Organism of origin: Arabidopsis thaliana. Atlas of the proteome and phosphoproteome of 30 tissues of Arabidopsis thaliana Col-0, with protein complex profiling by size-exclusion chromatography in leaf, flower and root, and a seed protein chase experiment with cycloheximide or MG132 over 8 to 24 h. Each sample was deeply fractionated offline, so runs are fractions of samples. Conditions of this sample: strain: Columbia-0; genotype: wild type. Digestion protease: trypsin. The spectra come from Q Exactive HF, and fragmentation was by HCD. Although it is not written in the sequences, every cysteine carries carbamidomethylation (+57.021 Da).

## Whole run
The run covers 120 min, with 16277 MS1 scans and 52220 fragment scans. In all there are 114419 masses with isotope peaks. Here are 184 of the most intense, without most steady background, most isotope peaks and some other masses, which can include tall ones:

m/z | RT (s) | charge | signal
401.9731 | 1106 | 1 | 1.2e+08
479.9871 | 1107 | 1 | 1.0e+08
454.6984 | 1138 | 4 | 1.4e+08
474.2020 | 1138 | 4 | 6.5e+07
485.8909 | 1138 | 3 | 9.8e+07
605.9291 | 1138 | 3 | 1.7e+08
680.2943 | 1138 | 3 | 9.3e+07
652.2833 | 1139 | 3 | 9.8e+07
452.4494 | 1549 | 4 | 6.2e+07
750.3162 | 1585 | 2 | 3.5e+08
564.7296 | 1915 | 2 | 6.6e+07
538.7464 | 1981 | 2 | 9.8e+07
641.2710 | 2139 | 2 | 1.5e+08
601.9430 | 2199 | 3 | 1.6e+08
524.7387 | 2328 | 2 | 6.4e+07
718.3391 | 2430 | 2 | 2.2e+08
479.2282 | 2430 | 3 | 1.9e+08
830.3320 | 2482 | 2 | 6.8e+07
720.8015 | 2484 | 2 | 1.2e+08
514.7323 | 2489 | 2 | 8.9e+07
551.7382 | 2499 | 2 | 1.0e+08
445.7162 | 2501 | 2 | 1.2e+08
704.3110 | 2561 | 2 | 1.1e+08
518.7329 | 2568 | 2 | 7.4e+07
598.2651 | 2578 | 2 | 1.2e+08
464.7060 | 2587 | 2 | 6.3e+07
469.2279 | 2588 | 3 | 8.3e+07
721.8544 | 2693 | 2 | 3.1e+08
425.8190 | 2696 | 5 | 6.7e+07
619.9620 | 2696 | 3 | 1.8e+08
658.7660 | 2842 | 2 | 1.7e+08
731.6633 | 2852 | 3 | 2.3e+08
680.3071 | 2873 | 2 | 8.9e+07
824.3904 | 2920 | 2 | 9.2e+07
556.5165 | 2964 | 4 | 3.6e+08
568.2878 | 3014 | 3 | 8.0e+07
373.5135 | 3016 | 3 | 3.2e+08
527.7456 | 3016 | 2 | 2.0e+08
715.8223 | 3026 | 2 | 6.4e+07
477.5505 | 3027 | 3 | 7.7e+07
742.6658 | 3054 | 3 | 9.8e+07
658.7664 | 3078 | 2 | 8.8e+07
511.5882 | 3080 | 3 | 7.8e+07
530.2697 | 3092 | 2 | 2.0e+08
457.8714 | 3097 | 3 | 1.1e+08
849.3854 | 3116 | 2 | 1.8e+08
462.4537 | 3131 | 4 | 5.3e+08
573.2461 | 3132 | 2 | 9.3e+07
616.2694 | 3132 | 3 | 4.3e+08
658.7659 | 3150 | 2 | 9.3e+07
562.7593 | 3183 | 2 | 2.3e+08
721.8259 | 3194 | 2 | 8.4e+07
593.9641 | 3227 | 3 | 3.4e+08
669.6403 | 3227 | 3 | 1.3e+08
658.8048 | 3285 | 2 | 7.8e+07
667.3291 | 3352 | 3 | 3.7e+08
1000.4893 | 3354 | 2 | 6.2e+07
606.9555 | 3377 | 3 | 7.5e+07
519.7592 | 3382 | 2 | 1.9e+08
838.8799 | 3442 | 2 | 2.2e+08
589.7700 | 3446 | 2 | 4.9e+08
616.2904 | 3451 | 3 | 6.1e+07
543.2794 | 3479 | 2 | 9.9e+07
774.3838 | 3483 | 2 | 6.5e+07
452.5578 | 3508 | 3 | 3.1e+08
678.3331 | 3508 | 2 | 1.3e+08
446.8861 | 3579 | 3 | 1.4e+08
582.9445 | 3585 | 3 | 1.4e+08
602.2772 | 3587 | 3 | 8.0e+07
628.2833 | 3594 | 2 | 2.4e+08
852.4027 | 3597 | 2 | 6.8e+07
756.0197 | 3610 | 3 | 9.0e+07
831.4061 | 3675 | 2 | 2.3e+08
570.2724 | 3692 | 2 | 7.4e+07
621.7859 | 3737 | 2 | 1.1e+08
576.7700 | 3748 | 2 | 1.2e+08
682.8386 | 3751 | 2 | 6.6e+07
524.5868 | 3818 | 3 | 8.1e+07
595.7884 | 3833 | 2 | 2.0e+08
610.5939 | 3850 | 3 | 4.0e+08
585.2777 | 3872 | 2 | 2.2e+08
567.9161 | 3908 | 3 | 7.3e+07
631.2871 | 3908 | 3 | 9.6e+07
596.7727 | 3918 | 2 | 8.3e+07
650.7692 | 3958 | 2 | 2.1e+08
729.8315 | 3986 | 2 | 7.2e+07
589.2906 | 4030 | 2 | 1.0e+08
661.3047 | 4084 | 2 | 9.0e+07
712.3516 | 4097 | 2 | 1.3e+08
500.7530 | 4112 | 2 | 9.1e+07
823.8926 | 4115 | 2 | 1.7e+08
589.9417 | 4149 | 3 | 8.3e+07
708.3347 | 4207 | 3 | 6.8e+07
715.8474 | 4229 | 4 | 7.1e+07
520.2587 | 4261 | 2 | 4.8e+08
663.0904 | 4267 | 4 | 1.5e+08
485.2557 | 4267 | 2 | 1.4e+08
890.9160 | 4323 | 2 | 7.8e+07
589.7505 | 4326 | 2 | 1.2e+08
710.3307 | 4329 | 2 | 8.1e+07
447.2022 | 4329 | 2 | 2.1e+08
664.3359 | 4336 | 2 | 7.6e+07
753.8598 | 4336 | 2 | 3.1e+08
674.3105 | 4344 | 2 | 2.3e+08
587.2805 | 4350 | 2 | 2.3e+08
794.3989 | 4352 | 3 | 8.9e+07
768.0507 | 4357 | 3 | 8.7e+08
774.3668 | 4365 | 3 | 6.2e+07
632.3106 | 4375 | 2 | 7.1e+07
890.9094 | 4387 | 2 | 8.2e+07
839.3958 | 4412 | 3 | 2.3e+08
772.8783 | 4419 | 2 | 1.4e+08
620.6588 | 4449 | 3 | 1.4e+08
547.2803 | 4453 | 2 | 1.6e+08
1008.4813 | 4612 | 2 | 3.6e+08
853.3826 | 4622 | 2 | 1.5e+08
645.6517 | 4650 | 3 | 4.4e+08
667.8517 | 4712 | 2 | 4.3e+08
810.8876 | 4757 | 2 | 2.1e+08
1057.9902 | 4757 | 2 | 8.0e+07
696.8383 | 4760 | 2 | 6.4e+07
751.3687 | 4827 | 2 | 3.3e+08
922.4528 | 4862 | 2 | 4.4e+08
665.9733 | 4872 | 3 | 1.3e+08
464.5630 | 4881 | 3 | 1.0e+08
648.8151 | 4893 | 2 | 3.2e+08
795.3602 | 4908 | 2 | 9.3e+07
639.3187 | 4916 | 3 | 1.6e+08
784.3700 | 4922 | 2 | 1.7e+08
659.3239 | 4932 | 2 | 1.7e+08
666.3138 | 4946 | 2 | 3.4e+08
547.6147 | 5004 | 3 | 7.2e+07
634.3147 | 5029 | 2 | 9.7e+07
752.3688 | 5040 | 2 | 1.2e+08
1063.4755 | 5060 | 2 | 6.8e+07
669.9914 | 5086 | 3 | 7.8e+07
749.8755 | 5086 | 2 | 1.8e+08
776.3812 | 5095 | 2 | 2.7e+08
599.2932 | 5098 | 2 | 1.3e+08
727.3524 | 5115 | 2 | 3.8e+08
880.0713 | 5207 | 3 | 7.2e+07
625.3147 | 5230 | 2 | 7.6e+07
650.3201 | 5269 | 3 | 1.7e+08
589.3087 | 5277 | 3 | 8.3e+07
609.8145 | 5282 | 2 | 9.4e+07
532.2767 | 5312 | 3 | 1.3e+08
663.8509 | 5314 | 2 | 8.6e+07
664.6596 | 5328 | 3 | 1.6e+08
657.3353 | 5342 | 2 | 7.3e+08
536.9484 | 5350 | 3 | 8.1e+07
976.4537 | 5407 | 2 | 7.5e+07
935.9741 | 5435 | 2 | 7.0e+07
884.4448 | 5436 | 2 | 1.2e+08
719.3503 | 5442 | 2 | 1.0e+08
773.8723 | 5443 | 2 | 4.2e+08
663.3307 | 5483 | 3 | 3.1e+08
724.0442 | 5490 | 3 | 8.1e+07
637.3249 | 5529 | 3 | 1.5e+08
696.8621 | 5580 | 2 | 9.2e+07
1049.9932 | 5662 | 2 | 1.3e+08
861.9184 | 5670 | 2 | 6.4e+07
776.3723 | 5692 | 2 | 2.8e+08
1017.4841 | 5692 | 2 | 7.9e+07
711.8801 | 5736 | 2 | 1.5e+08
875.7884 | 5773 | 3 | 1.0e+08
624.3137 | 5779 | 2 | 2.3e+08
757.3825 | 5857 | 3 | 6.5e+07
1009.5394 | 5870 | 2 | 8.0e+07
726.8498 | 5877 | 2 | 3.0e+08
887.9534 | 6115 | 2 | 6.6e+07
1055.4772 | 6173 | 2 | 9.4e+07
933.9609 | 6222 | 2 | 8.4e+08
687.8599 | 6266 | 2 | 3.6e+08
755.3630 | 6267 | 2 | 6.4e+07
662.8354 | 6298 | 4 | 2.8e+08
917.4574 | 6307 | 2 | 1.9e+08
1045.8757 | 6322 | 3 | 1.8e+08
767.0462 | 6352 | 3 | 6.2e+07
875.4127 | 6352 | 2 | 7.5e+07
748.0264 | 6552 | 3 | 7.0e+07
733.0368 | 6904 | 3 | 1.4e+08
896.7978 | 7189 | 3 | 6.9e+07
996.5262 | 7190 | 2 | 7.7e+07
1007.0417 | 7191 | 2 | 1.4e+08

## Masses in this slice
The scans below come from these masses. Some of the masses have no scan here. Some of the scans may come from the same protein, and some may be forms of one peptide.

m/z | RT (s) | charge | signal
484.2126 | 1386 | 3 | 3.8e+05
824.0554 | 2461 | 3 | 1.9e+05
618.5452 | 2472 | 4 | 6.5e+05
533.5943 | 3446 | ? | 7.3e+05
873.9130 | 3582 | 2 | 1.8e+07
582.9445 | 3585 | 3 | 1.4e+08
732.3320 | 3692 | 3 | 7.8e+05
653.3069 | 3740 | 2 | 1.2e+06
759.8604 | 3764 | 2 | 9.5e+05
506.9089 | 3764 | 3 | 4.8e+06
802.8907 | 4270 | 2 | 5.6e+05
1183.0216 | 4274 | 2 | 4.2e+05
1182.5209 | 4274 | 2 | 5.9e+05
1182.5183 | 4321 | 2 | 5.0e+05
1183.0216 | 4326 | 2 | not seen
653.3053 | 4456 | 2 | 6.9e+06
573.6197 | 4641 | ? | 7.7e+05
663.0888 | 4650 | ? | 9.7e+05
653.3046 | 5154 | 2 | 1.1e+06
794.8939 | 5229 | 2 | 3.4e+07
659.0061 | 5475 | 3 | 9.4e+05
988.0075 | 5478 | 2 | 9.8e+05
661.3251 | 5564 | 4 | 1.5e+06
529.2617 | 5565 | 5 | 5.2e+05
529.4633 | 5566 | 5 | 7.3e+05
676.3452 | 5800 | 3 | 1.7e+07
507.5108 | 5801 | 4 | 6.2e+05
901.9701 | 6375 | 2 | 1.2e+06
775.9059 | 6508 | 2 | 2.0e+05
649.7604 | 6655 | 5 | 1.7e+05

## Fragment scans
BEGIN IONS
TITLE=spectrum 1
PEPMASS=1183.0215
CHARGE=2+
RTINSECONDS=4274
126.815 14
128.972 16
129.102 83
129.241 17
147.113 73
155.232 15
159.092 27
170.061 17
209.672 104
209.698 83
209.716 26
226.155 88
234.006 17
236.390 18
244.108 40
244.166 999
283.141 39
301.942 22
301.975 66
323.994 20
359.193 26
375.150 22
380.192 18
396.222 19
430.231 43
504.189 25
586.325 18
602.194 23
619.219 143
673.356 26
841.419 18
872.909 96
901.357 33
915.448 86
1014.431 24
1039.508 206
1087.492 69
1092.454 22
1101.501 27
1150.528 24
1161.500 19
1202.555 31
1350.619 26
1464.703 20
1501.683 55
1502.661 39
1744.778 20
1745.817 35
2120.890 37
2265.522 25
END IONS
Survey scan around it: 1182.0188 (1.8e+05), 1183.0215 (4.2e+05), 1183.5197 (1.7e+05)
Candidate peptides: {"WGMEDPGQLM(+15.99)TGEGNASGVADPK via the M+2 peak": "99%"}
From: Tubulin gamma-2 chain (TUBG2, P38558)
Ions assigned: y1-H2O = 129.10, y1 = 147.11, imm(W) = 159.09, y2-H2O = 226.16, b2 = 244.11, y2 = 244.17, PGQ internal = 283.14, y3 = 359.19, b3 = 375.15, PGQL internal = 396.22, y4 = 430.23, b4 = 504.19, y6 = 586.33, b5 = 619.22, y7 = 673.36, y9-NH3 = 841.42, y18++ = 872.91, b8 = 901.36, y10 = 915.45, b9 = 1014.43, y12 = 1101.50, y13 = 1202.56

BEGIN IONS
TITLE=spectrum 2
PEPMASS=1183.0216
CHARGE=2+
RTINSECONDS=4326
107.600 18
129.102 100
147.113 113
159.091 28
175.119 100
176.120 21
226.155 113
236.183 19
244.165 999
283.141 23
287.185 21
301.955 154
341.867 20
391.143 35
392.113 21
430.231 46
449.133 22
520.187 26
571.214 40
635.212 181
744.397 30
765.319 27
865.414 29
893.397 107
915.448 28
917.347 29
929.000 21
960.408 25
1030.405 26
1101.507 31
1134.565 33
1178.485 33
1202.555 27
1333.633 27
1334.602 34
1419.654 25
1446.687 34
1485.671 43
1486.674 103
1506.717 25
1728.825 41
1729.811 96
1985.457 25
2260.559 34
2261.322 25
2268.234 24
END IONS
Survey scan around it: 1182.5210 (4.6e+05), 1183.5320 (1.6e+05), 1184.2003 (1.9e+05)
Candidate peptides: {"WGM(+15.99)EDPGQLMTGEGNASGVADPK via the M+2 peak": "75%", "W(+15.99)GMEDPGQLMTGEGNASGVADPK via the M+2 peak": "20%"}
The fragments leave the site open.
From: Tubulin gamma-2 chain (TUBG2, P38558)
Ions assigned for the leading candidate: y1-H2O = 129.10, y1 = 147.11, imm(W) = 159.09, y2-H2O = 226.16, y2 = 244.17, PGQ internal = 283.14, b3 = 391.14, M(+15.99)ED internal = 392.11, y4 = 430.23, GM(+15.99)ED internal = 449.13, b4 = 520.19, b5-CH4SO = 571.21, b5 = 635.21, y8 = 744.40, y10 = 915.45, b8 = 917.35, y12 = 1101.51, y13 = 1202.56, y15 = 1446.69, y18 = 1728.83

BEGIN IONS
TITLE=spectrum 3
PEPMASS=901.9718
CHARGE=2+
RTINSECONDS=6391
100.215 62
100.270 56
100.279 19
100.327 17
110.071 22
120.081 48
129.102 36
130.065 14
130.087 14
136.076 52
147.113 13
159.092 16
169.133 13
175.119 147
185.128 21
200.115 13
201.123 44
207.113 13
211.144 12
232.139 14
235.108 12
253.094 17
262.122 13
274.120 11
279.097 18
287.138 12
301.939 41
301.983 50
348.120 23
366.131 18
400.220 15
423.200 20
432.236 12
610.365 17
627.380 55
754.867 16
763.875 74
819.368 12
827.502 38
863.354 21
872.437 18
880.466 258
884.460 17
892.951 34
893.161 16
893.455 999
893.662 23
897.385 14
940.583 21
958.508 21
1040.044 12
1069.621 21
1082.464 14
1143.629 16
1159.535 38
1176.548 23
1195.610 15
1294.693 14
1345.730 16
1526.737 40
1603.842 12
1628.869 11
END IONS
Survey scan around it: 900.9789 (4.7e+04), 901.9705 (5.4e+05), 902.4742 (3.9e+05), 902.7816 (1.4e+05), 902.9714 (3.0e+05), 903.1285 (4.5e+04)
Candidate peptides: {"(+43.01)-REEFEEISIPILER": "90%"}
From: Heat shock 70 kDa protein 15 (HSP70-15, F4HQD4) (or a close relative)
Ions assigned: imm(F) = 120.08, y1 = 175.12, b1 = 200.12, IS internal = 201.12, IP internal = 211.14, y2-NH3 = 287.14, y3-NH3 = 400.22, y5-NH3 = 610.37, y5 = 627.38, y7 = 827.50, b6 = 863.35, prec-H2O++ = 892.95, prec-NH3++ = 893.46, y8 = 940.58, y9 = 1069.62, b9-NH3 = 1159.54, b9 = 1176.55, y11 = 1345.73, y13 = 1603.84

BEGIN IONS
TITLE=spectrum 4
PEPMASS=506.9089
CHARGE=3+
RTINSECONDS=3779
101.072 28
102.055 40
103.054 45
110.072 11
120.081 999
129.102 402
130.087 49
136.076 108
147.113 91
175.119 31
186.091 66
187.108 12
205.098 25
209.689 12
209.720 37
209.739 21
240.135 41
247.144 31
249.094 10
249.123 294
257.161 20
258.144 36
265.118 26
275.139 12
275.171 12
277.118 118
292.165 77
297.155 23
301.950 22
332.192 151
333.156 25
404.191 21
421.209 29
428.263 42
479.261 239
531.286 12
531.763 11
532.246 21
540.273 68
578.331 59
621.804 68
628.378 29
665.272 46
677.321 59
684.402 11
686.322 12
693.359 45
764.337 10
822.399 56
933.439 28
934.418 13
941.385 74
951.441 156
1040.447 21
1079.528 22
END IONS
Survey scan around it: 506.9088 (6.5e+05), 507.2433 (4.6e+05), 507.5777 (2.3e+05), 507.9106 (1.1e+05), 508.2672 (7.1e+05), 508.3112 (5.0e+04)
Candidate peptides: {"FEYKEEDVFGQK": "99%"}
From: Glutathione S-transferase U27 (GSTU27, Q9LZG7)
Ions assigned: imm(Q) = 101.07, imm(E) = 102.06, imm(F) = 120.08, y1-H2O = 129.10, y1-NH3 = 130.09, imm(Y) = 136.08, y1 = 147.11, FG internal = 205.10, y4++ = 240.14, VF internal = 247.14, a2 = 249.12, y2-H2O = 257.16, y2-NH3 = 258.14, y2 = 275.17, b2 = 277.12, YK internal = 292.17, y3 = 332.19, FGQ internal = 333.16, EYK internal = 421.21, y4 = 479.26, y9-NH3++ = 531.76, y9++ = 540.27, y5 = 578.33, y10++ = 621.80, y11-H2O++ = 677.32, y11++ = 686.32, y6 = 693.36, y7 = 822.40, y8-H2O = 933.44, y8-NH3 = 934.42, b7 = 941.39, y8 = 951.44, b8 = 1040.45, y9 = 1079.53

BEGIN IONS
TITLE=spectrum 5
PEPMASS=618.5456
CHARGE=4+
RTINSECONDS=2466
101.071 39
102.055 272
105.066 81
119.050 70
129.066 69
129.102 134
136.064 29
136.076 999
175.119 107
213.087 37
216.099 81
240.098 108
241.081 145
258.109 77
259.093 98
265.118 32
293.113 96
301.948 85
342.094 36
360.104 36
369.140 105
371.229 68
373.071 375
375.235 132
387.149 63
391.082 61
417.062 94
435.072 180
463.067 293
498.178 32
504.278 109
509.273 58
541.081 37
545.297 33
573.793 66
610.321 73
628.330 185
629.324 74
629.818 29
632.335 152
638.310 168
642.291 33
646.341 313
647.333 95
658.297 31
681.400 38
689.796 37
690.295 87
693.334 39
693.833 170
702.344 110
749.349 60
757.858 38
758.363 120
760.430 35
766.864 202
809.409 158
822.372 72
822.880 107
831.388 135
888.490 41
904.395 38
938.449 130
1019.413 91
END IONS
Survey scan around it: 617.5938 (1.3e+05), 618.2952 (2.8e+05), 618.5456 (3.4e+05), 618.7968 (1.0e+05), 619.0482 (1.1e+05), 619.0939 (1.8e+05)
Candidate peptides: {"KIESSTYEEQEEEQKQESLR via the M+1 peak": "99%"}
From: Alkaline ceramidase TOD1 (TOD1, Q6DBD7)
Ions assigned: imm(Q) = 101.07, imm(E) = 102.06, imm(Y) = 136.08, y1 = 175.12, EQ-H2O internal = 240.10, EE-H2O internal = 241.08, EQ internal = 258.11, EE internal = 259.09, TY internal = 265.12, YE internal = 293.11, EEQ-H2O internal = 369.14, b3 = 371.23, y3 = 375.24, EEQ internal = 387.15, y4 = 504.28, y8++ = 509.27, b5 = 545.30, y9++ = 573.79, b6-H2O = 628.33, y5 = 632.34, y10++ = 638.31, b6 = 646.34, y11-H2O++ = 693.33, y11-NH3++ = 693.83, y11++ = 702.34, y12-H2O++ = 757.86, y12-H2O++ isotope = 758.36, y6 = 760.43, y12++ = 766.86, b7 = 809.41, y13-H2O++ = 822.37, y13-NH3++ = 822.88, y13++ = 831.39, y7 = 888.49, y14-NH3++ = 904.40, b8 = 938.45

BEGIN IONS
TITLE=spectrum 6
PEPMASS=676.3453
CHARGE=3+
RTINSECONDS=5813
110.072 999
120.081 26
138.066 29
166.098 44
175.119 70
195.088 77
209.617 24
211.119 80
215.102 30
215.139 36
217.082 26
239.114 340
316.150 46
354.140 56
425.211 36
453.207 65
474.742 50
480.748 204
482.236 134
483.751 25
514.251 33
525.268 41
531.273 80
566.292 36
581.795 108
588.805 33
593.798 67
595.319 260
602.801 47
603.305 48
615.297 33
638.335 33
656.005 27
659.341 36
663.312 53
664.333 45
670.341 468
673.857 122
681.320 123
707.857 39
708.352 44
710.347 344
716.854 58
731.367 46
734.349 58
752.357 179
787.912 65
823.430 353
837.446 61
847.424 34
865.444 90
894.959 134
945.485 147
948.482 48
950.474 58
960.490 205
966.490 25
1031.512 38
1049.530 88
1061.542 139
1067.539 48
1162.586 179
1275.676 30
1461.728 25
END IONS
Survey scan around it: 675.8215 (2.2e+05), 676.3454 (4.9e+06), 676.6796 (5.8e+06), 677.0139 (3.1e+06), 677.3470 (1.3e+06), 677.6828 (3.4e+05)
Candidate peptides: {"HTDVLDAITTHLDIGSYR": "99%"}
From: Phosphoenolpyruvate carboxylase 1 (PPC1, Q9MAH0)
Ions assigned: imm(H) = 110.07, y1 = 175.12, a2 = 211.12, DV internal = 215.10, IT internal = 215.14, TD internal = 217.08, b2 = 239.11, TDV internal = 316.15, b3 = 354.14, y3 = 425.21, b4 = 453.21, b9-H2O++ = 474.74, y8++ = 480.75, y4 = 482.24, b9++ = 483.75, b10-H2O++ = 525.27, y9++ = 531.27, b5 = 566.29, y10++ = 581.80, b11-H2O++ = 593.80, y5 = 595.32, b11++ = 602.80, b11++ isotope = 603.31, y11++ = 638.34, b12++ = 659.34, b6-H2O = 663.31, prec-H2O+++ = 670.34, y12++ = 673.86, b6 = 681.32, b13-H2O++ = 707.86, y6 = 710.35, b13++ = 716.85, y13++ = 731.37, b7-H2O = 734.35, b7 = 752.36, y14++ = 787.91, y7 = 823.43, y15++ = 837.45, b8-H2O = 847.42, b8 = 865.44, y16++ = 894.96, y17++ = 945.49, b9-H2O = 948.48, y8 = 960.49, b9 = 966.49, b10-H2O = 1049.53, y9 = 1061.54, b10 = 1067.54, y10 = 1162.59, y11 = 1275.68, y13 = 1461.73

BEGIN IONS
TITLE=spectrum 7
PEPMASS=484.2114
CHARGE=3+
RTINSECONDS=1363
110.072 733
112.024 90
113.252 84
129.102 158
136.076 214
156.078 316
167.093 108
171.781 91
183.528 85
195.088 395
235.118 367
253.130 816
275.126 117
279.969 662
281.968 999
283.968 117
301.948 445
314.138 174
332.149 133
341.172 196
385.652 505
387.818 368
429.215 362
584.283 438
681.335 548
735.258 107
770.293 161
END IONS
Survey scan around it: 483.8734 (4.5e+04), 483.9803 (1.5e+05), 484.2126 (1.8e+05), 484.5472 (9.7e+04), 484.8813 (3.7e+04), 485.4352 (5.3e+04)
Candidate peptides: {"FMLTTSCSSCTR": "60%"}
From: Probable F-box protein At4g22030 (At4g22030, O65451), if the peptide is right
Ions assigned: y6++ = 385.65, b6 = 681.34, y6 = 770.29

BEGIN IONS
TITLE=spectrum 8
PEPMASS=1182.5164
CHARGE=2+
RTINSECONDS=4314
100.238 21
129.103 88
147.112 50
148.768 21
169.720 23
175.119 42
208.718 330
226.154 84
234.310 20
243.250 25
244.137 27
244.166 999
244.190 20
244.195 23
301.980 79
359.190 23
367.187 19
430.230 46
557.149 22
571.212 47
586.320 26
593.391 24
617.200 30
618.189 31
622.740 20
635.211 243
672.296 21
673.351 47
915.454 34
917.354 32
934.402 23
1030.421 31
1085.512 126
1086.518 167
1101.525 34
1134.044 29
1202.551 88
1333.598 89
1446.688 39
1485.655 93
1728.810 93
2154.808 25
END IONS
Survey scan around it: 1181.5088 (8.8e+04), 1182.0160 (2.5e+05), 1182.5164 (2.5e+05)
Candidate peptides: {"WGM(+15.99)EDPGQLMTGEGNASGVADPK via the M+1 peak": "80%", "W(+15.99)GMEDPGQLMTGEGNASGVADPK via the M+1 peak": "15%"}
The fragments leave the site open.
From: Tubulin gamma-2 chain (TUBG2, P38558)
Ions assigned for the leading candidate: y1-H2O = 129.10, y1 = 147.11, y2-H2O = 226.15, y2 = 244.17, y3 = 359.19, y4 = 430.23, b5-CH4SO = 571.21, y6 = 586.32, b5-H2O = 617.20, b5 = 635.21, y7 = 673.35, y10 = 915.45, b8 = 917.35, b9 = 1030.42, y12 = 1101.53, y13 = 1202.55, y14 = 1333.60, y15 = 1446.69, y18 = 1728.81

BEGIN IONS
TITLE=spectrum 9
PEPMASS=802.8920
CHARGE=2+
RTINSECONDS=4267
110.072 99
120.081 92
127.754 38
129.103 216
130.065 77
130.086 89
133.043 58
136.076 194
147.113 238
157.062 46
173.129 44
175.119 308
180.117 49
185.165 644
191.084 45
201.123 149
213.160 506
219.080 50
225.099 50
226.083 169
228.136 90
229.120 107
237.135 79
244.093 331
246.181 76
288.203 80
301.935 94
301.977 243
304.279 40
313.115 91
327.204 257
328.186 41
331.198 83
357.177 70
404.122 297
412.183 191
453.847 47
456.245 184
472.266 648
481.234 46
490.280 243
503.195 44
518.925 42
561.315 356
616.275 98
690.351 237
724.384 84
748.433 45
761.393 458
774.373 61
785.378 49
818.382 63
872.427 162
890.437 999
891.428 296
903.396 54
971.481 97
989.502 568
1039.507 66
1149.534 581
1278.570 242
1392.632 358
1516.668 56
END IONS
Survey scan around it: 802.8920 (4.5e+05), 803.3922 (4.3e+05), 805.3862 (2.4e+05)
Candidate peptides: {"VLNECVEAEAW(+15.99)LR": "90%"}
From: Heat shock 70 kDa protein 15 (HSP70-15, F4HQD4) (or a close relative)
Ions assigned: imm(C(cam)) = 133.04, y1 = 175.12, a2 = 185.17, VE-CO internal = 201.12, b2 = 213.16, NE-H2O internal = 226.08, LN internal = 228.14, VE internal = 229.12, NE internal = 244.09, y2 = 288.20, b3 = 327.20, LNE internal = 357.18, NEC internal = 404.12, b4 = 456.25, y3-H2O = 472.27, y3 = 490.28, NECV internal = 503.20, y4 = 561.32, b5 = 616.28, y5 = 690.35, y6 = 761.39, y7-H2O = 872.43, y7 = 890.44, y8 = 989.50, y9 = 1149.53, y10 = 1278.57, y11 = 1392.63

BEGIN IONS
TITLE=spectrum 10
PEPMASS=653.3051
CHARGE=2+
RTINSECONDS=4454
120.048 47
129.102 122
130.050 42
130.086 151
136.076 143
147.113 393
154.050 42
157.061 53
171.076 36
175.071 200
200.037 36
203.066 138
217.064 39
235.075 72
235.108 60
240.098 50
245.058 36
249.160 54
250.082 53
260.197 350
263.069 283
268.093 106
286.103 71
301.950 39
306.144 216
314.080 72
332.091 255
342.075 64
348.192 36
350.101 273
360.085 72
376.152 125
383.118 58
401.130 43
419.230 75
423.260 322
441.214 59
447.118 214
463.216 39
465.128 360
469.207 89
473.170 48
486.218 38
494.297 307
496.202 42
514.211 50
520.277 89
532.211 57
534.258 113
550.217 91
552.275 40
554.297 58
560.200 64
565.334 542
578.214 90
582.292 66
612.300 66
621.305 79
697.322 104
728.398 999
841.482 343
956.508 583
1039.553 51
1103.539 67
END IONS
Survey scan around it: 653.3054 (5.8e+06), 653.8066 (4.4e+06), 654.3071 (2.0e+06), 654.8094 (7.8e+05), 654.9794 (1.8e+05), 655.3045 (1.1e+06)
Candidate peptides: {"DSM(+15.99)DLYAAYIK": "99%"}
From: Soluble inorganic pyrophosphatase 2 (PPA2, P21216)
Ions assigned: y1-H2O = 129.10, y1-NH3 = 130.09, imm(Y) = 136.08, y1 = 147.11, a2 = 175.07, b2 = 203.07, SM(+15.99)-H2O internal = 217.06, SM(+15.99) internal = 235.08, YA internal = 235.11, y2 = 260.20, M(+15.99)D internal = 263.07, b3-CH4SO = 286.10, YAA internal = 306.14, b3-H2O = 332.09, LYA internal = 348.19, b3 = 350.10, M(+15.99)DL internal = 376.15, b4-CH4SO = 401.13, LYAA internal = 419.23, y3 = 423.26, b4-H2O = 447.12, DLYA internal = 463.22, b4 = 465.13, YAAY internal = 469.21, y4 = 494.30, b5-CH4SO = 514.21, y9-CH4SO++ = 520.28, a5 = 550.22, y9++ = 552.28, b5-H2O = 560.20, y5 = 565.33, b5 = 578.21, prec-CH4SO++ = 621.31, y6 = 728.40, y7 = 841.48, y8 = 956.51, y9 = 1103.54

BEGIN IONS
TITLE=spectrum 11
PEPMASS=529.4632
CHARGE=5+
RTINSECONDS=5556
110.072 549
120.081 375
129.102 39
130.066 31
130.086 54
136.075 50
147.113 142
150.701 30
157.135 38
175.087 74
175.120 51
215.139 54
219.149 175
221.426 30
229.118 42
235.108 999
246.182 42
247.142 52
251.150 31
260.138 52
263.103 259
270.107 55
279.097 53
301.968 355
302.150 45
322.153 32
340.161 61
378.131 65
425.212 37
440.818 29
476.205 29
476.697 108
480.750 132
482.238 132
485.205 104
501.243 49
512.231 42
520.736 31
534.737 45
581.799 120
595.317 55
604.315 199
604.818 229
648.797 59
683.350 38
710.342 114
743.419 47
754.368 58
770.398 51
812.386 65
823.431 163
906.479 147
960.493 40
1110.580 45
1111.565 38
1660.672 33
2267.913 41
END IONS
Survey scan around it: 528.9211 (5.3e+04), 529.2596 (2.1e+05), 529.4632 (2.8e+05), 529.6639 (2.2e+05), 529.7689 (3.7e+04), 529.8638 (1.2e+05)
Candidate peptides: {"QESDRHTDVLDAITTHLDIGSYR via the M+1 peak": "99%"}
From: Phosphoenolpyruvate carboxylase 1 (PPC1, Q9MAH0)
Ions assigned: imm(H) = 110.07, imm(Y) = 136.08, y1 = 175.12, TTH-H2O internal = 322.15, TTH internal = 340.16, y3 = 425.21, b8-H2O++ = 476.21, b8-NH3++ = 476.70, y8++ = 480.75, y4 = 482.24, b8++ = 485.21, b9++ = 534.74, y10++ = 581.80, y5 = 595.32, b11++ = 648.80, y6 = 710.34, y7 = 823.43, y8 = 960.49

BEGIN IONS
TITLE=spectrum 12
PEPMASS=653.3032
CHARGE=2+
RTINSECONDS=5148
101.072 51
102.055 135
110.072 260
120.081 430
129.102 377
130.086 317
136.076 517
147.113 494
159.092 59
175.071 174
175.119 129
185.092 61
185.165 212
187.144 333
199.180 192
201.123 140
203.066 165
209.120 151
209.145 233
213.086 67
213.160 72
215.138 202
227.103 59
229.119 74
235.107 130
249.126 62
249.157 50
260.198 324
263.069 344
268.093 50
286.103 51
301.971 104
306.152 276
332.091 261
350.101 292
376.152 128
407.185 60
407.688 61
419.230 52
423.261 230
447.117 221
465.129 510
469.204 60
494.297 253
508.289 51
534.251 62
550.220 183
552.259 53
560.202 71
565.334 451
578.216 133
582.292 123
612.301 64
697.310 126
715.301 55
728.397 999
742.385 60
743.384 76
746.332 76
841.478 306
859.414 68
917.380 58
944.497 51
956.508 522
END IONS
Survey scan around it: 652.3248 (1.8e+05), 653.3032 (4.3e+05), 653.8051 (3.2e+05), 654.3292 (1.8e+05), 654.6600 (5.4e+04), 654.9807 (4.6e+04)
Same precursor as scan 10, but 12 min later. Recurring here: that scan's y1, y2, y3, y4, y5, y6, y7 and y8.
Candidate peptides: {"DSM(+15.99)DLYAAYIK": "99%"}
From: Soluble inorganic pyrophosphatase 2 (PPA2, P21216)
Ions assigned: y1-H2O = 129.10, y1-NH3 = 130.09, imm(Y) = 136.08, y1 = 147.11, a2 = 175.07, DL-CO internal = 201.12, b2 = 203.07, DL internal = 229.12, YA internal = 235.11, y2 = 260.20, M(+15.99)D internal = 263.07, b3-CH4SO = 286.10, b3-H2O = 332.09, b3 = 350.10, M(+15.99)DL internal = 376.15, LYAA internal = 419.23, y3 = 423.26, b4-H2O = 447.12, b4 = 465.13, YAAY internal = 469.20, y4 = 494.30, a5 = 550.22, b5-H2O = 560.20, y5 = 565.33, b5 = 578.22, y6 = 728.40, y7 = 841.48, y8 = 956.51

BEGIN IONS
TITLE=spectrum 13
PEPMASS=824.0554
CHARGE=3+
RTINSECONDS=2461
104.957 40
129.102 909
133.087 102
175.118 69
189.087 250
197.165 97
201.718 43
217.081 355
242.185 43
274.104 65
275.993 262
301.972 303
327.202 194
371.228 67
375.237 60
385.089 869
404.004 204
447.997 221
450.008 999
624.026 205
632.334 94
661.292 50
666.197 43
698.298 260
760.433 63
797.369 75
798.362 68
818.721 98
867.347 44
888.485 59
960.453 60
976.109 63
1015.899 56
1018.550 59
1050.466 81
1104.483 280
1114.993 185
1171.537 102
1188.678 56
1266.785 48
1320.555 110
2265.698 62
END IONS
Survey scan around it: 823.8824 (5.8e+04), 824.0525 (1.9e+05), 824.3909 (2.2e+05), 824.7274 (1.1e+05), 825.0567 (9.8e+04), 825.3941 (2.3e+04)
Candidate peptides: {"KIESSTYEEQEEEQKQESLR": "90%"}
From: Alkaline ceramidase TOD1 (TOD1, Q6DBD7)
Ions assigned: y1 = 175.12, b2 = 242.19, b3 = 371.23, y3 = 375.24, y5 = 632.33, y6 = 760.43, y7 = 888.49, y17++ = 1050.47, y18++ = 1114.99, y19++ = 1171.54

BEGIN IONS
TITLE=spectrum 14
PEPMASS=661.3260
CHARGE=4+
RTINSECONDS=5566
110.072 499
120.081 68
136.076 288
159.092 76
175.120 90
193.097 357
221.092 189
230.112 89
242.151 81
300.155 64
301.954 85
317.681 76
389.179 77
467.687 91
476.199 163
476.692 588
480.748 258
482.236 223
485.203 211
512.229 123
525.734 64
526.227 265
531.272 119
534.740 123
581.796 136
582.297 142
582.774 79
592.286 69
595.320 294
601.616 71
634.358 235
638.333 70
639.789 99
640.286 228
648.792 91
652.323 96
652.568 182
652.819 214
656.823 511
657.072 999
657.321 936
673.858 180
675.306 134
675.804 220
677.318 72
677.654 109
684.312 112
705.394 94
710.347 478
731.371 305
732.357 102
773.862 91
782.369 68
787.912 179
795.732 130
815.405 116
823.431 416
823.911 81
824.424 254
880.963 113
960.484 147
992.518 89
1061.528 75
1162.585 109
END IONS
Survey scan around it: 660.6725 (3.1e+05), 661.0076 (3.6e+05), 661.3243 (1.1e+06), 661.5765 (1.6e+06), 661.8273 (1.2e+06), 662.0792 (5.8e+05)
Compared with scan 6, this peptide measures about 615.26 Da heavier. Recurring here: that scan's y9, y9++, y10, y10++, y11++, y12++, y13++ and y14++.
Candidate peptides: {"QESDRHTDVLDAITTHLDIGSYR": "99%"}
From: Phosphoenolpyruvate carboxylase 1 (PPC1, Q9MAH0)
Ions assigned: imm(H) = 110.07, imm(Y) = 136.08, y1 = 175.12, a2 = 230.11, LDA internal = 300.16, b8-H2O++ = 476.20, b8-NH3++ = 476.69, y8++ = 480.75, y4 = 482.24, b8++ = 485.20, b9-H2O++ = 525.73, b9-NH3++ = 526.23, y9++ = 531.27, b9++ = 534.74, y10++ = 581.80, y10++ isotope = 582.30, b10-NH3++ = 582.77, y5 = 595.32, y11++ = 638.33, b11-H2O++ = 639.79, b11-NH3++ = 640.29, b11++ = 648.79, prec-H2O++++ = 656.82, prec-NH3++++ = 657.07, prec-NH3++++ isotope = 657.32, y12++ = 673.86, b12-H2O++ = 675.31, b12-NH3++ = 675.80, b12++ = 684.31, y6 = 710.35, y13++ = 731.37, b14-H2O++ = 782.37, y14++ = 787.91, y21+++ = 795.73, y7 = 823.43, y8 = 960.48, y9 = 1061.53, y10 = 1162.59

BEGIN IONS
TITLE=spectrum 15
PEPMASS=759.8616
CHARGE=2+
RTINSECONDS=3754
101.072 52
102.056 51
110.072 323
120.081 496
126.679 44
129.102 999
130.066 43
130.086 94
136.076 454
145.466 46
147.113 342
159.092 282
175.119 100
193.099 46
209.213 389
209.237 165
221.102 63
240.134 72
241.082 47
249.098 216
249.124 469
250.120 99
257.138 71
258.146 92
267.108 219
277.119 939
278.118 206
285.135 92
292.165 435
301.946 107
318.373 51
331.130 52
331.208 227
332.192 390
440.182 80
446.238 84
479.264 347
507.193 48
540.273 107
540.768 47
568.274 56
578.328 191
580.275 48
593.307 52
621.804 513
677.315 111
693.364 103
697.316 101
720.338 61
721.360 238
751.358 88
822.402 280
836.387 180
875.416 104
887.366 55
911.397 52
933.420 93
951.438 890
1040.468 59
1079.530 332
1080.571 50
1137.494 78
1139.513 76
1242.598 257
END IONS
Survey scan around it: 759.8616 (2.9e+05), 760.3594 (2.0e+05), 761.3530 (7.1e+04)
Same neutral mass as scan 4, in a different charge state and at about the same time. Recurring here: that scan's y4, y5, y6, y7, y8, y9, y9++ and y10++.
Candidate peptides: {"FEYKEEDVFGQK": "99%"}
From: Glutathione S-transferase U27 (GSTU27, Q9LZG7)
Ions assigned: imm(Q) = 101.07, imm(E) = 102.06, imm(F) = 120.08, y1-H2O = 129.10, y1-NH3 = 130.09, imm(Y) = 136.08, y1 = 147.11, a2 = 249.12, y2-NH3 = 258.15, b2 = 277.12, YK internal = 292.17, y3 = 332.19, b3 = 440.18, y4 = 479.26, y9++ = 540.27, b4 = 568.27, y5 = 578.33, y10++ = 621.80, y11-H2O++ = 677.32, y6 = 693.36, b5 = 697.32, prec-NH3++ = 751.36, y7 = 822.40, y8-H2O = 933.42, y8 = 951.44, b8 = 1040.47, y9 = 1079.53, y10 = 1242.60

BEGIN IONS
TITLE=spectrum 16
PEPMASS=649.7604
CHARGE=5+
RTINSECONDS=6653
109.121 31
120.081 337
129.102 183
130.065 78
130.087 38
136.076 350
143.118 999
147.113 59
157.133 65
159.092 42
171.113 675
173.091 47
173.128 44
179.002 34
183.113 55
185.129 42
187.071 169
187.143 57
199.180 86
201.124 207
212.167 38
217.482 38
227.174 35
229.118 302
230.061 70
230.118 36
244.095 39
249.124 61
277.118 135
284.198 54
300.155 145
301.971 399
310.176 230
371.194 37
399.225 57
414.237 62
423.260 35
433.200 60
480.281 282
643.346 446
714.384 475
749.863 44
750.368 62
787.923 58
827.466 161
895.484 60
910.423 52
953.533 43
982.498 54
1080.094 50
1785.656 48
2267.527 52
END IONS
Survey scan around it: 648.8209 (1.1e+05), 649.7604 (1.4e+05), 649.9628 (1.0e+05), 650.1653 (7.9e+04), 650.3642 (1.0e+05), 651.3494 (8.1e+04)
Candidate peptides: {"AVLDAATIAGLHPLHLIHETTATALAYGIYK": "90%"}
From: Heat shock 70 kDa protein 15 (HSP70-15, F4HQD4)
Ions assigned: y1-H2O = 129.10, y1-NH3 = 130.09, imm(Y) = 136.08, a2 = 143.12, y1 = 147.11, IA-CO internal = 157.13, b2 = 171.11, AT internal = 173.09, IA internal = 185.13, DA internal = 187.07, LI-CO internal = 199.18, LD-CO internal = 201.12, LI internal = 227.17, LD internal = 229.12, b3 = 284.20, LDA internal = 300.16, y2 = 310.18, LDAA internal = 371.19, b4 = 399.23, y7++ = 414.24, y3 = 423.26, y4 = 480.28, y5 = 643.35, y6 = 714.38, y7 = 827.47

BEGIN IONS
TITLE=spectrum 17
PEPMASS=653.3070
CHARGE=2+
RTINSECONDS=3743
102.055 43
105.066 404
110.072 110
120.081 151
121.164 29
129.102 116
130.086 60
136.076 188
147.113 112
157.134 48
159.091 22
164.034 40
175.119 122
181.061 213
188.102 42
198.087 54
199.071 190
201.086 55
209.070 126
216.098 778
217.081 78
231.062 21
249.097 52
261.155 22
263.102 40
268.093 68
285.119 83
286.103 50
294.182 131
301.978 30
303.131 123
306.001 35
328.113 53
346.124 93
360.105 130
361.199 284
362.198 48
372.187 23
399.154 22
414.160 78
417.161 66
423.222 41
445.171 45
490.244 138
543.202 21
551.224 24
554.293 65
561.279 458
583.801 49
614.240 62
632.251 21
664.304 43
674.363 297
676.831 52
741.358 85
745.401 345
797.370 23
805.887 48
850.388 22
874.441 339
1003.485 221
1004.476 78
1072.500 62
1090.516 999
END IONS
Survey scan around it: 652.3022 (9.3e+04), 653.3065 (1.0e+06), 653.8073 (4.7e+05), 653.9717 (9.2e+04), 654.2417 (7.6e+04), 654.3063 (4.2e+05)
Candidate peptides: {"SQSEEAIAEWR": "99%"}
From: TNF receptor-associated factor homolog 1a (TRAF1A, Q8RY18)
Ions assigned: imm(E) = 102.06, imm(W) = 159.09, y1 = 175.12, a2 = 188.10, b2-H2O = 198.09, b2-NH3 = 199.07, EA internal = 201.09, b2 = 216.10, SE internal = 217.08, b3-H2O = 285.12, b3-NH3 = 286.10, b3 = 303.13, SEE-H2O internal = 328.11, SEE internal = 346.12, y2 = 361.20, b4-H2O = 414.16, SEEA internal = 417.16, y3 = 490.24, b5-H2O = 543.20, y4 = 561.28, b6-H2O = 614.24, b6 = 632.25, y5 = 674.36, y6 = 745.40, y7 = 874.44, y8 = 1003.49, y9-H2O = 1072.50, y9 = 1090.52

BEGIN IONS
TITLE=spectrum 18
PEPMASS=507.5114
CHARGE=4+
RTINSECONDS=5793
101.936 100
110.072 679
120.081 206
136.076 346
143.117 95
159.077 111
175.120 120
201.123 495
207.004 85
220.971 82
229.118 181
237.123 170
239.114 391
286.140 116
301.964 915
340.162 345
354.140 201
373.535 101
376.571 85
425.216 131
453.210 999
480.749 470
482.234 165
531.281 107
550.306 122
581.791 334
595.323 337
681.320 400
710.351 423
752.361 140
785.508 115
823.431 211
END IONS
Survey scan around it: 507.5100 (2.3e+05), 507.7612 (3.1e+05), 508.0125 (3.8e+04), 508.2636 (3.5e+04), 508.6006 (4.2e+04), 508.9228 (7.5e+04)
Same neutral mass as scan 6, at another charge and at about the same time. The peaks in common include that scan's y3, y4, y5, y6, y7, y8++, y9++ and y10++.
Candidate peptides: {"HTDVLDAITTHLDIGSYR": "99%"}
From: Phosphoenolpyruvate carboxylase 1 (PPC1, Q9MAH0)
Ions assigned: imm(H) = 110.07, imm(Y) = 136.08, y1 = 175.12, LD-CO internal = 201.12, LD internal = 229.12, b2 = 239.11, DIG internal = 286.14, TTH internal = 340.16, b3 = 354.14, y3 = 425.22, b4 = 453.21, y8++ = 480.75, y4 = 482.23, y9++ = 531.28, y10++ = 581.79, y5 = 595.32, b6 = 681.32, y6 = 710.35, b7 = 752.36, y7 = 823.43

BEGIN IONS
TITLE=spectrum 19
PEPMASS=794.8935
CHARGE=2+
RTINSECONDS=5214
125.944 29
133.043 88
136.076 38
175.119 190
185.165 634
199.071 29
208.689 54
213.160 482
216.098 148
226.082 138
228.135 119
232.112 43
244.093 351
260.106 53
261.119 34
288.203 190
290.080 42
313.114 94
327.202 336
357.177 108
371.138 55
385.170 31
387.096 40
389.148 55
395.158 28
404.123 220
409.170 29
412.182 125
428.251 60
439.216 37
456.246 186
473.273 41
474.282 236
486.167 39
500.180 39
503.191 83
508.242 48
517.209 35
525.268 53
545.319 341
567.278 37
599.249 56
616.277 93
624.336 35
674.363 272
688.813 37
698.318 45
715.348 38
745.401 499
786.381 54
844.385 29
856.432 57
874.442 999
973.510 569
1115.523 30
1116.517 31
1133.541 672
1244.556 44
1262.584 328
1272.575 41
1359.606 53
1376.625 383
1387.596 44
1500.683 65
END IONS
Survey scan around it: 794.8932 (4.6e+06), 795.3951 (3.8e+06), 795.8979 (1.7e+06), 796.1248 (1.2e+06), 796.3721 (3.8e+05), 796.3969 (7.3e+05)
Against scan 9, the neutral mass is about 16.00 Da lighter. Shared peaks include scan 9's b2, b3, b4, b5, y1 and y2. Shifted by that mass: that scan's y3 to 474.28, y4 to 545.32, y5 to 674.36, y6 to 745.40, y7 to 874.44.
Candidate peptides: {"VLNECVEAEAWLR": "99%"}
From: Heat shock 70 kDa protein 15 (HSP70-15, F4HQD4) (or a close relative)
Ions assigned: imm(C(cam)) = 133.04, y1 = 175.12, a2 = 185.17, b2 = 213.16, NE-CO internal = 216.10, NE-H2O internal = 226.08, LN internal = 228.14, CV-CO internal = 232.11, NE internal = 244.09, CV internal = 260.11, y2 = 288.20, EC internal = 290.08, b3 = 327.20, LNE internal = 357.18, ECV-H2O internal = 371.14, ECV internal = 389.15, NEC internal = 404.12, a4 = 428.25, b4-NH3 = 439.22, b4 = 456.25, y3 = 474.28, NECV internal = 503.19, LNEC internal = 517.21, y4 = 545.32, y9++ = 567.28, b5-NH3 = 599.25, b5 = 616.28, y5 = 674.36, y11++ = 688.81, b6-NH3 = 698.32, b6 = 715.35, y6 = 745.40, prec-NH3++ = 786.38, b7 = 844.39, y7-H2O = 856.43, y7 = 874.44, y8 = 973.51, y9-NH3 = 1116.52, y9 = 1133.54, y10 = 1262.58, y11-NH3 = 1359.61, y11 = 1376.63

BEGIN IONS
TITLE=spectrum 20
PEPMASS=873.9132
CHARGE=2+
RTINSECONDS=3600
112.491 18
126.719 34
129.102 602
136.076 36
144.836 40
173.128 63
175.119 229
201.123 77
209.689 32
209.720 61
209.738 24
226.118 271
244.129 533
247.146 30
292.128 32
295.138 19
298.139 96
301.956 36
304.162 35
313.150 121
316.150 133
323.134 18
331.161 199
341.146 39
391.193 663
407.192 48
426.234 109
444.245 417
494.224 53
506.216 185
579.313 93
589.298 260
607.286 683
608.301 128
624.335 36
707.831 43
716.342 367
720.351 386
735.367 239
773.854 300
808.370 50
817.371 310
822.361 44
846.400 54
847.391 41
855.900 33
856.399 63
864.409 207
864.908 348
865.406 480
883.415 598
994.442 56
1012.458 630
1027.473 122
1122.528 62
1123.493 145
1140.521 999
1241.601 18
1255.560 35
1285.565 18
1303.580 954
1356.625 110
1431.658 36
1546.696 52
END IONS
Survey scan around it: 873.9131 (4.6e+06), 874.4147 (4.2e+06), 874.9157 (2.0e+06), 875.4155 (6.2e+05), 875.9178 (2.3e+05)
Candidate peptides: {"LSDKYQEYITDSER": "99%"}
From: Heat shock 70 kDa protein 15 (HSP70-15, F4HQD4) (or a close relative)
Ions assigned: imm(Y) = 136.08, a2 = 173.13, y1 = 175.12, b2 = 201.12, DK internal = 244.13, YQ internal = 292.13, b3-H2O = 298.14, y2 = 304.16, SDK-H2O internal = 313.15, b3 = 316.15, SDK internal = 331.16, y3 = 391.19, DKY internal = 407.19, b4-H2O = 426.23, b4 = 444.25, SDKY internal = 494.22, y4 = 506.22, b5-H2O = 589.30, y11-NH3++ = 707.83, y11++ = 716.34, y6 = 720.35, b6 = 735.37, y12++ = 773.85, y13-H2O++ = 808.37, y13++ = 817.37, b7-H2O = 846.40, b7 = 864.41, prec-H2O++ = 864.91, prec-NH3++ = 865.41, y7 = 883.42, y8-H2O = 994.44, y8 = 1012.46, b8 = 1027.47, y9-NH3 = 1123.49, y9 = 1140.52, b10 = 1241.60, y10-H2O = 1285.57, y10 = 1303.58, b11 = 1356.63, y12 = 1546.70

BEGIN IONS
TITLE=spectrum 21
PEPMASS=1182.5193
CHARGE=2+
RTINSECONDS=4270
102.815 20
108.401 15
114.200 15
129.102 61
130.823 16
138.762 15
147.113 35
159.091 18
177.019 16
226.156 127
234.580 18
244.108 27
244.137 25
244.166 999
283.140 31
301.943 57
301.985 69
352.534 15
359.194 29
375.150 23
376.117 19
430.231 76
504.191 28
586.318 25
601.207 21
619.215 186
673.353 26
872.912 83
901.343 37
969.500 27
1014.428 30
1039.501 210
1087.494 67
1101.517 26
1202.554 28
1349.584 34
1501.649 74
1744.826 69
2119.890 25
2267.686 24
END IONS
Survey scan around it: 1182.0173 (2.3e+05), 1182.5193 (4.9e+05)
Candidate peptides: {"WGMEDPGQLM(+15.99)TGEGNASGVADPK via the M+1 peak": "99%"}
From: Tubulin gamma-2 chain (TUBG2, P38558)
Ions assigned: y1-H2O = 129.10, y1 = 147.11, imm(W) = 159.09, y2-H2O = 226.16, b2 = 244.11, y2 = 244.17, PGQ internal = 283.14, y3 = 359.19, b3 = 375.15, MED internal = 376.12, y4 = 430.23, b4 = 504.19, y6 = 586.32, b5-H2O = 601.21, b5 = 619.22, y7 = 673.35, y18++ = 872.91, b8 = 901.34, b9 = 1014.43, y12 = 1101.52, y13 = 1202.55, y14 = 1349.58, y18 = 1744.83, b21 = 2119.89

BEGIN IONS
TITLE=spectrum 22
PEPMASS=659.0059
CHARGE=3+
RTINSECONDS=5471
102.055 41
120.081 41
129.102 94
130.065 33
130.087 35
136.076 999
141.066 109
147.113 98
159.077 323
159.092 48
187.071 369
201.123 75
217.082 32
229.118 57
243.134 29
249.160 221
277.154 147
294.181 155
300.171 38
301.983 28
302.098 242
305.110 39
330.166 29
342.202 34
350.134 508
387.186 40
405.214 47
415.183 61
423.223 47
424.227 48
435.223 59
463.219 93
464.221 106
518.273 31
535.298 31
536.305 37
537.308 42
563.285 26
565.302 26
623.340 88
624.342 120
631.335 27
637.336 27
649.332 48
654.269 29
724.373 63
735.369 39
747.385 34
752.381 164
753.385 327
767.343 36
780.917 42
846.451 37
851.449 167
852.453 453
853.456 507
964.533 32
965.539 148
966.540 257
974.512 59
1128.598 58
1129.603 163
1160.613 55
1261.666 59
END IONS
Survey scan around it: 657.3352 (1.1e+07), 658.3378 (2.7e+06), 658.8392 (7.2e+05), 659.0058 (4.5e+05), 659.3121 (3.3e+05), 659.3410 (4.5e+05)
Candidate peptides: {"DADILWTSVQVDDELKK": "99%"}
From: Tubulin--tyrosine ligase-like protein 12 SET-like domain-containing protein (C24_LOCUS6686, A0A5S9WV66)
Ions assigned: imm(E) = 102.06, y1-H2O = 129.10, y1-NH3 = 130.09, y1 = 147.11, a2 = 159.08, imm(W) = 159.09, b2 = 187.07, b3 = 302.10, DIL internal = 342.20, a4 = 387.19, b4 = 415.18, y11++ = 631.34, y12++ = 724.37, y6 = 747.39, y13++ = 780.92, y7 = 846.45, y8 = 974.51, y10 = 1160.61, y11 = 1261.67

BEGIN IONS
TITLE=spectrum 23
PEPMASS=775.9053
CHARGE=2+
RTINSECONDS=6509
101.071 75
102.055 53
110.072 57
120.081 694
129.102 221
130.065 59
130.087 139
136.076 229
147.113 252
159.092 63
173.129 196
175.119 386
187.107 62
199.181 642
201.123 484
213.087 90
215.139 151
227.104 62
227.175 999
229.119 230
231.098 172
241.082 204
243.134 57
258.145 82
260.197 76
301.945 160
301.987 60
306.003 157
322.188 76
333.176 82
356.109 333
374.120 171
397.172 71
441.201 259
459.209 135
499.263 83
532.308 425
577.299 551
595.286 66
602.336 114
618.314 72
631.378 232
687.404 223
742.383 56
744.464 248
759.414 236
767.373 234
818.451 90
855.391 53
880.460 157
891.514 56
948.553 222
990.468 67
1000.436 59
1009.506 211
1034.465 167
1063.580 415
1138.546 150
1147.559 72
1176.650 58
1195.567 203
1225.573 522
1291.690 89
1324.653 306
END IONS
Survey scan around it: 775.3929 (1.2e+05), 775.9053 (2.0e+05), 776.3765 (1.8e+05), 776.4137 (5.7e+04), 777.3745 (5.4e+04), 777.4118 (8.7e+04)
Candidate peptides: {"LLVSEELW(+3.99)PFGEK": "90%"}
From: Phosphoenolpyruvate carboxylase 1 (PPC1, Q9MAH0)
Ions assigned: imm(E) = 102.06, imm(F) = 120.08, y1-H2O = 129.10, y1-NH3 = 130.09, y1 = 147.11, imm(W) = 159.09, VS internal = 187.11, a2 = 199.18, EL-CO internal = 215.14, b2 = 227.18, EL internal = 243.13, y2-H2O = 258.15, y3 = 333.18, SEEL internal = 459.21, y5 = 577.30, y6 = 767.37, y7 = 880.46, y8 = 1009.51, y9 = 1138.55, y10 = 1225.57, y11 = 1324.65

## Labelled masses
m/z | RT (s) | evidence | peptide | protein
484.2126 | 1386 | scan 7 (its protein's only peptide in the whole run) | FMLTTSCSSCTR (uncertain) | At4g22030, if the peptide is right (rests on one peptide)
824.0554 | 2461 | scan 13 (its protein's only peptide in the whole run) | KIESSTYEEQEEEQKQESLR | TOD1 (rests on one peptide)
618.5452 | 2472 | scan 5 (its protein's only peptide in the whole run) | KIESSTYEEQEEEQKQESLR via the M+1 peak | TOD1 (rests on one peptide)
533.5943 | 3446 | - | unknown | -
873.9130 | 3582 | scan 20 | LSDKYQEYITDSER | HSP70-15 (or a close relative)
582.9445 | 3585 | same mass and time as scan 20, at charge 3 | LSDKYQEYITDSER | HSP70-15 (or a close relative)
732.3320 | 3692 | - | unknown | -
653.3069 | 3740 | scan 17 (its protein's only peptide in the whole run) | SQSEEAIAEWR | TRAF1A (rests on one peptide)
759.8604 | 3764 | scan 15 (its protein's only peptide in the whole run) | FEYKEEDVFGQK | GSTU27 (rests on one peptide)
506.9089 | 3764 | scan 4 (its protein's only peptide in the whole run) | FEYKEEDVFGQK | GSTU27 (rests on one peptide)
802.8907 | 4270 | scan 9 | VLNECVEAEAW(+15.99)LR | HSP70-15 (or a close relative)
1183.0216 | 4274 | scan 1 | WGMEDPGQLM(+15.99)TGEGNASGVADPK via the M+2 peak | TUBG2
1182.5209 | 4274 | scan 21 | WGMEDPGQLM(+15.99)TGEGNASGVADPK via the M+1 peak | TUBG2
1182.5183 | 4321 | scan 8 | WGM(+15.99)EDPGQLMTGEGNASGVADPK via the M+1 peak (site uncertain) | TUBG2
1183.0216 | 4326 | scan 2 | WGM(+15.99)EDPGQLMTGEGNASGVADPK via the M+2 peak (site uncertain) | TUBG2
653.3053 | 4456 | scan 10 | DSM(+15.99)DLYAAYIK | PPA2
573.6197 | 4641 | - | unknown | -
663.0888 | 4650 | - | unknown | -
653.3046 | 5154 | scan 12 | DSM(+15.99)DLYAAYIK | PPA2
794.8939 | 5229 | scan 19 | VLNECVEAEAWLR | HSP70-15 (or a close relative)
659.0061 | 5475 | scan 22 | DADILWTSVQVDDELKK | Tubulin--tyrosine ligase-like protein 12 SET-like domain-containing protein (A0A5S9WV66)
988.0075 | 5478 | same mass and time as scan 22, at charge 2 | DADILWTSVQVDDELKK | Tubulin--tyrosine ligase-like protein 12 SET-like domain-containing protein (A0A5S9WV66)
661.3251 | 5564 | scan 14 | QESDRHTDVLDAITTHLDIGSYR | PPC1
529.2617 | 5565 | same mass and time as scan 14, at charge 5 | QESDRHTDVLDAITTHLDIGSYR | PPC1
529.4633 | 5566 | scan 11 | QESDRHTDVLDAITTHLDIGSYR via the M+1 peak | PPC1
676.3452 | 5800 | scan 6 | HTDVLDAITTHLDIGSYR | PPC1
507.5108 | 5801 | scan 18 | HTDVLDAITTHLDIGSYR | PPC1
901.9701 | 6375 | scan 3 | (+43.01)-REEFEEISIPILER | HSP70-15 (or a close relative)
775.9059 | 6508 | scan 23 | LLVSEELW(+3.99)PFGEK | PPC1
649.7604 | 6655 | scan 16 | AVLDAATIAGLHPLHLIHETTATALAYGIYK | HSP70-15

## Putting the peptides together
- Scans 3, 9, 16, 19 and 20: 4 peptides of Heat shock 70 kDa protein 15 (HSP70-15, F4HQD4). These scans cover residues 155-185, 300-313, 637-650 and 736-748 of its 831 residues. 3 of the peptides could also come from a close relative.
- Scans 6, 11, 14, 18 and 23: 3 peptides of Phosphoenolpyruvate carboxylase 1 (PPC1, Q9MAH0). These scans cover residues 453-475 and 843-855 of its 967 residues.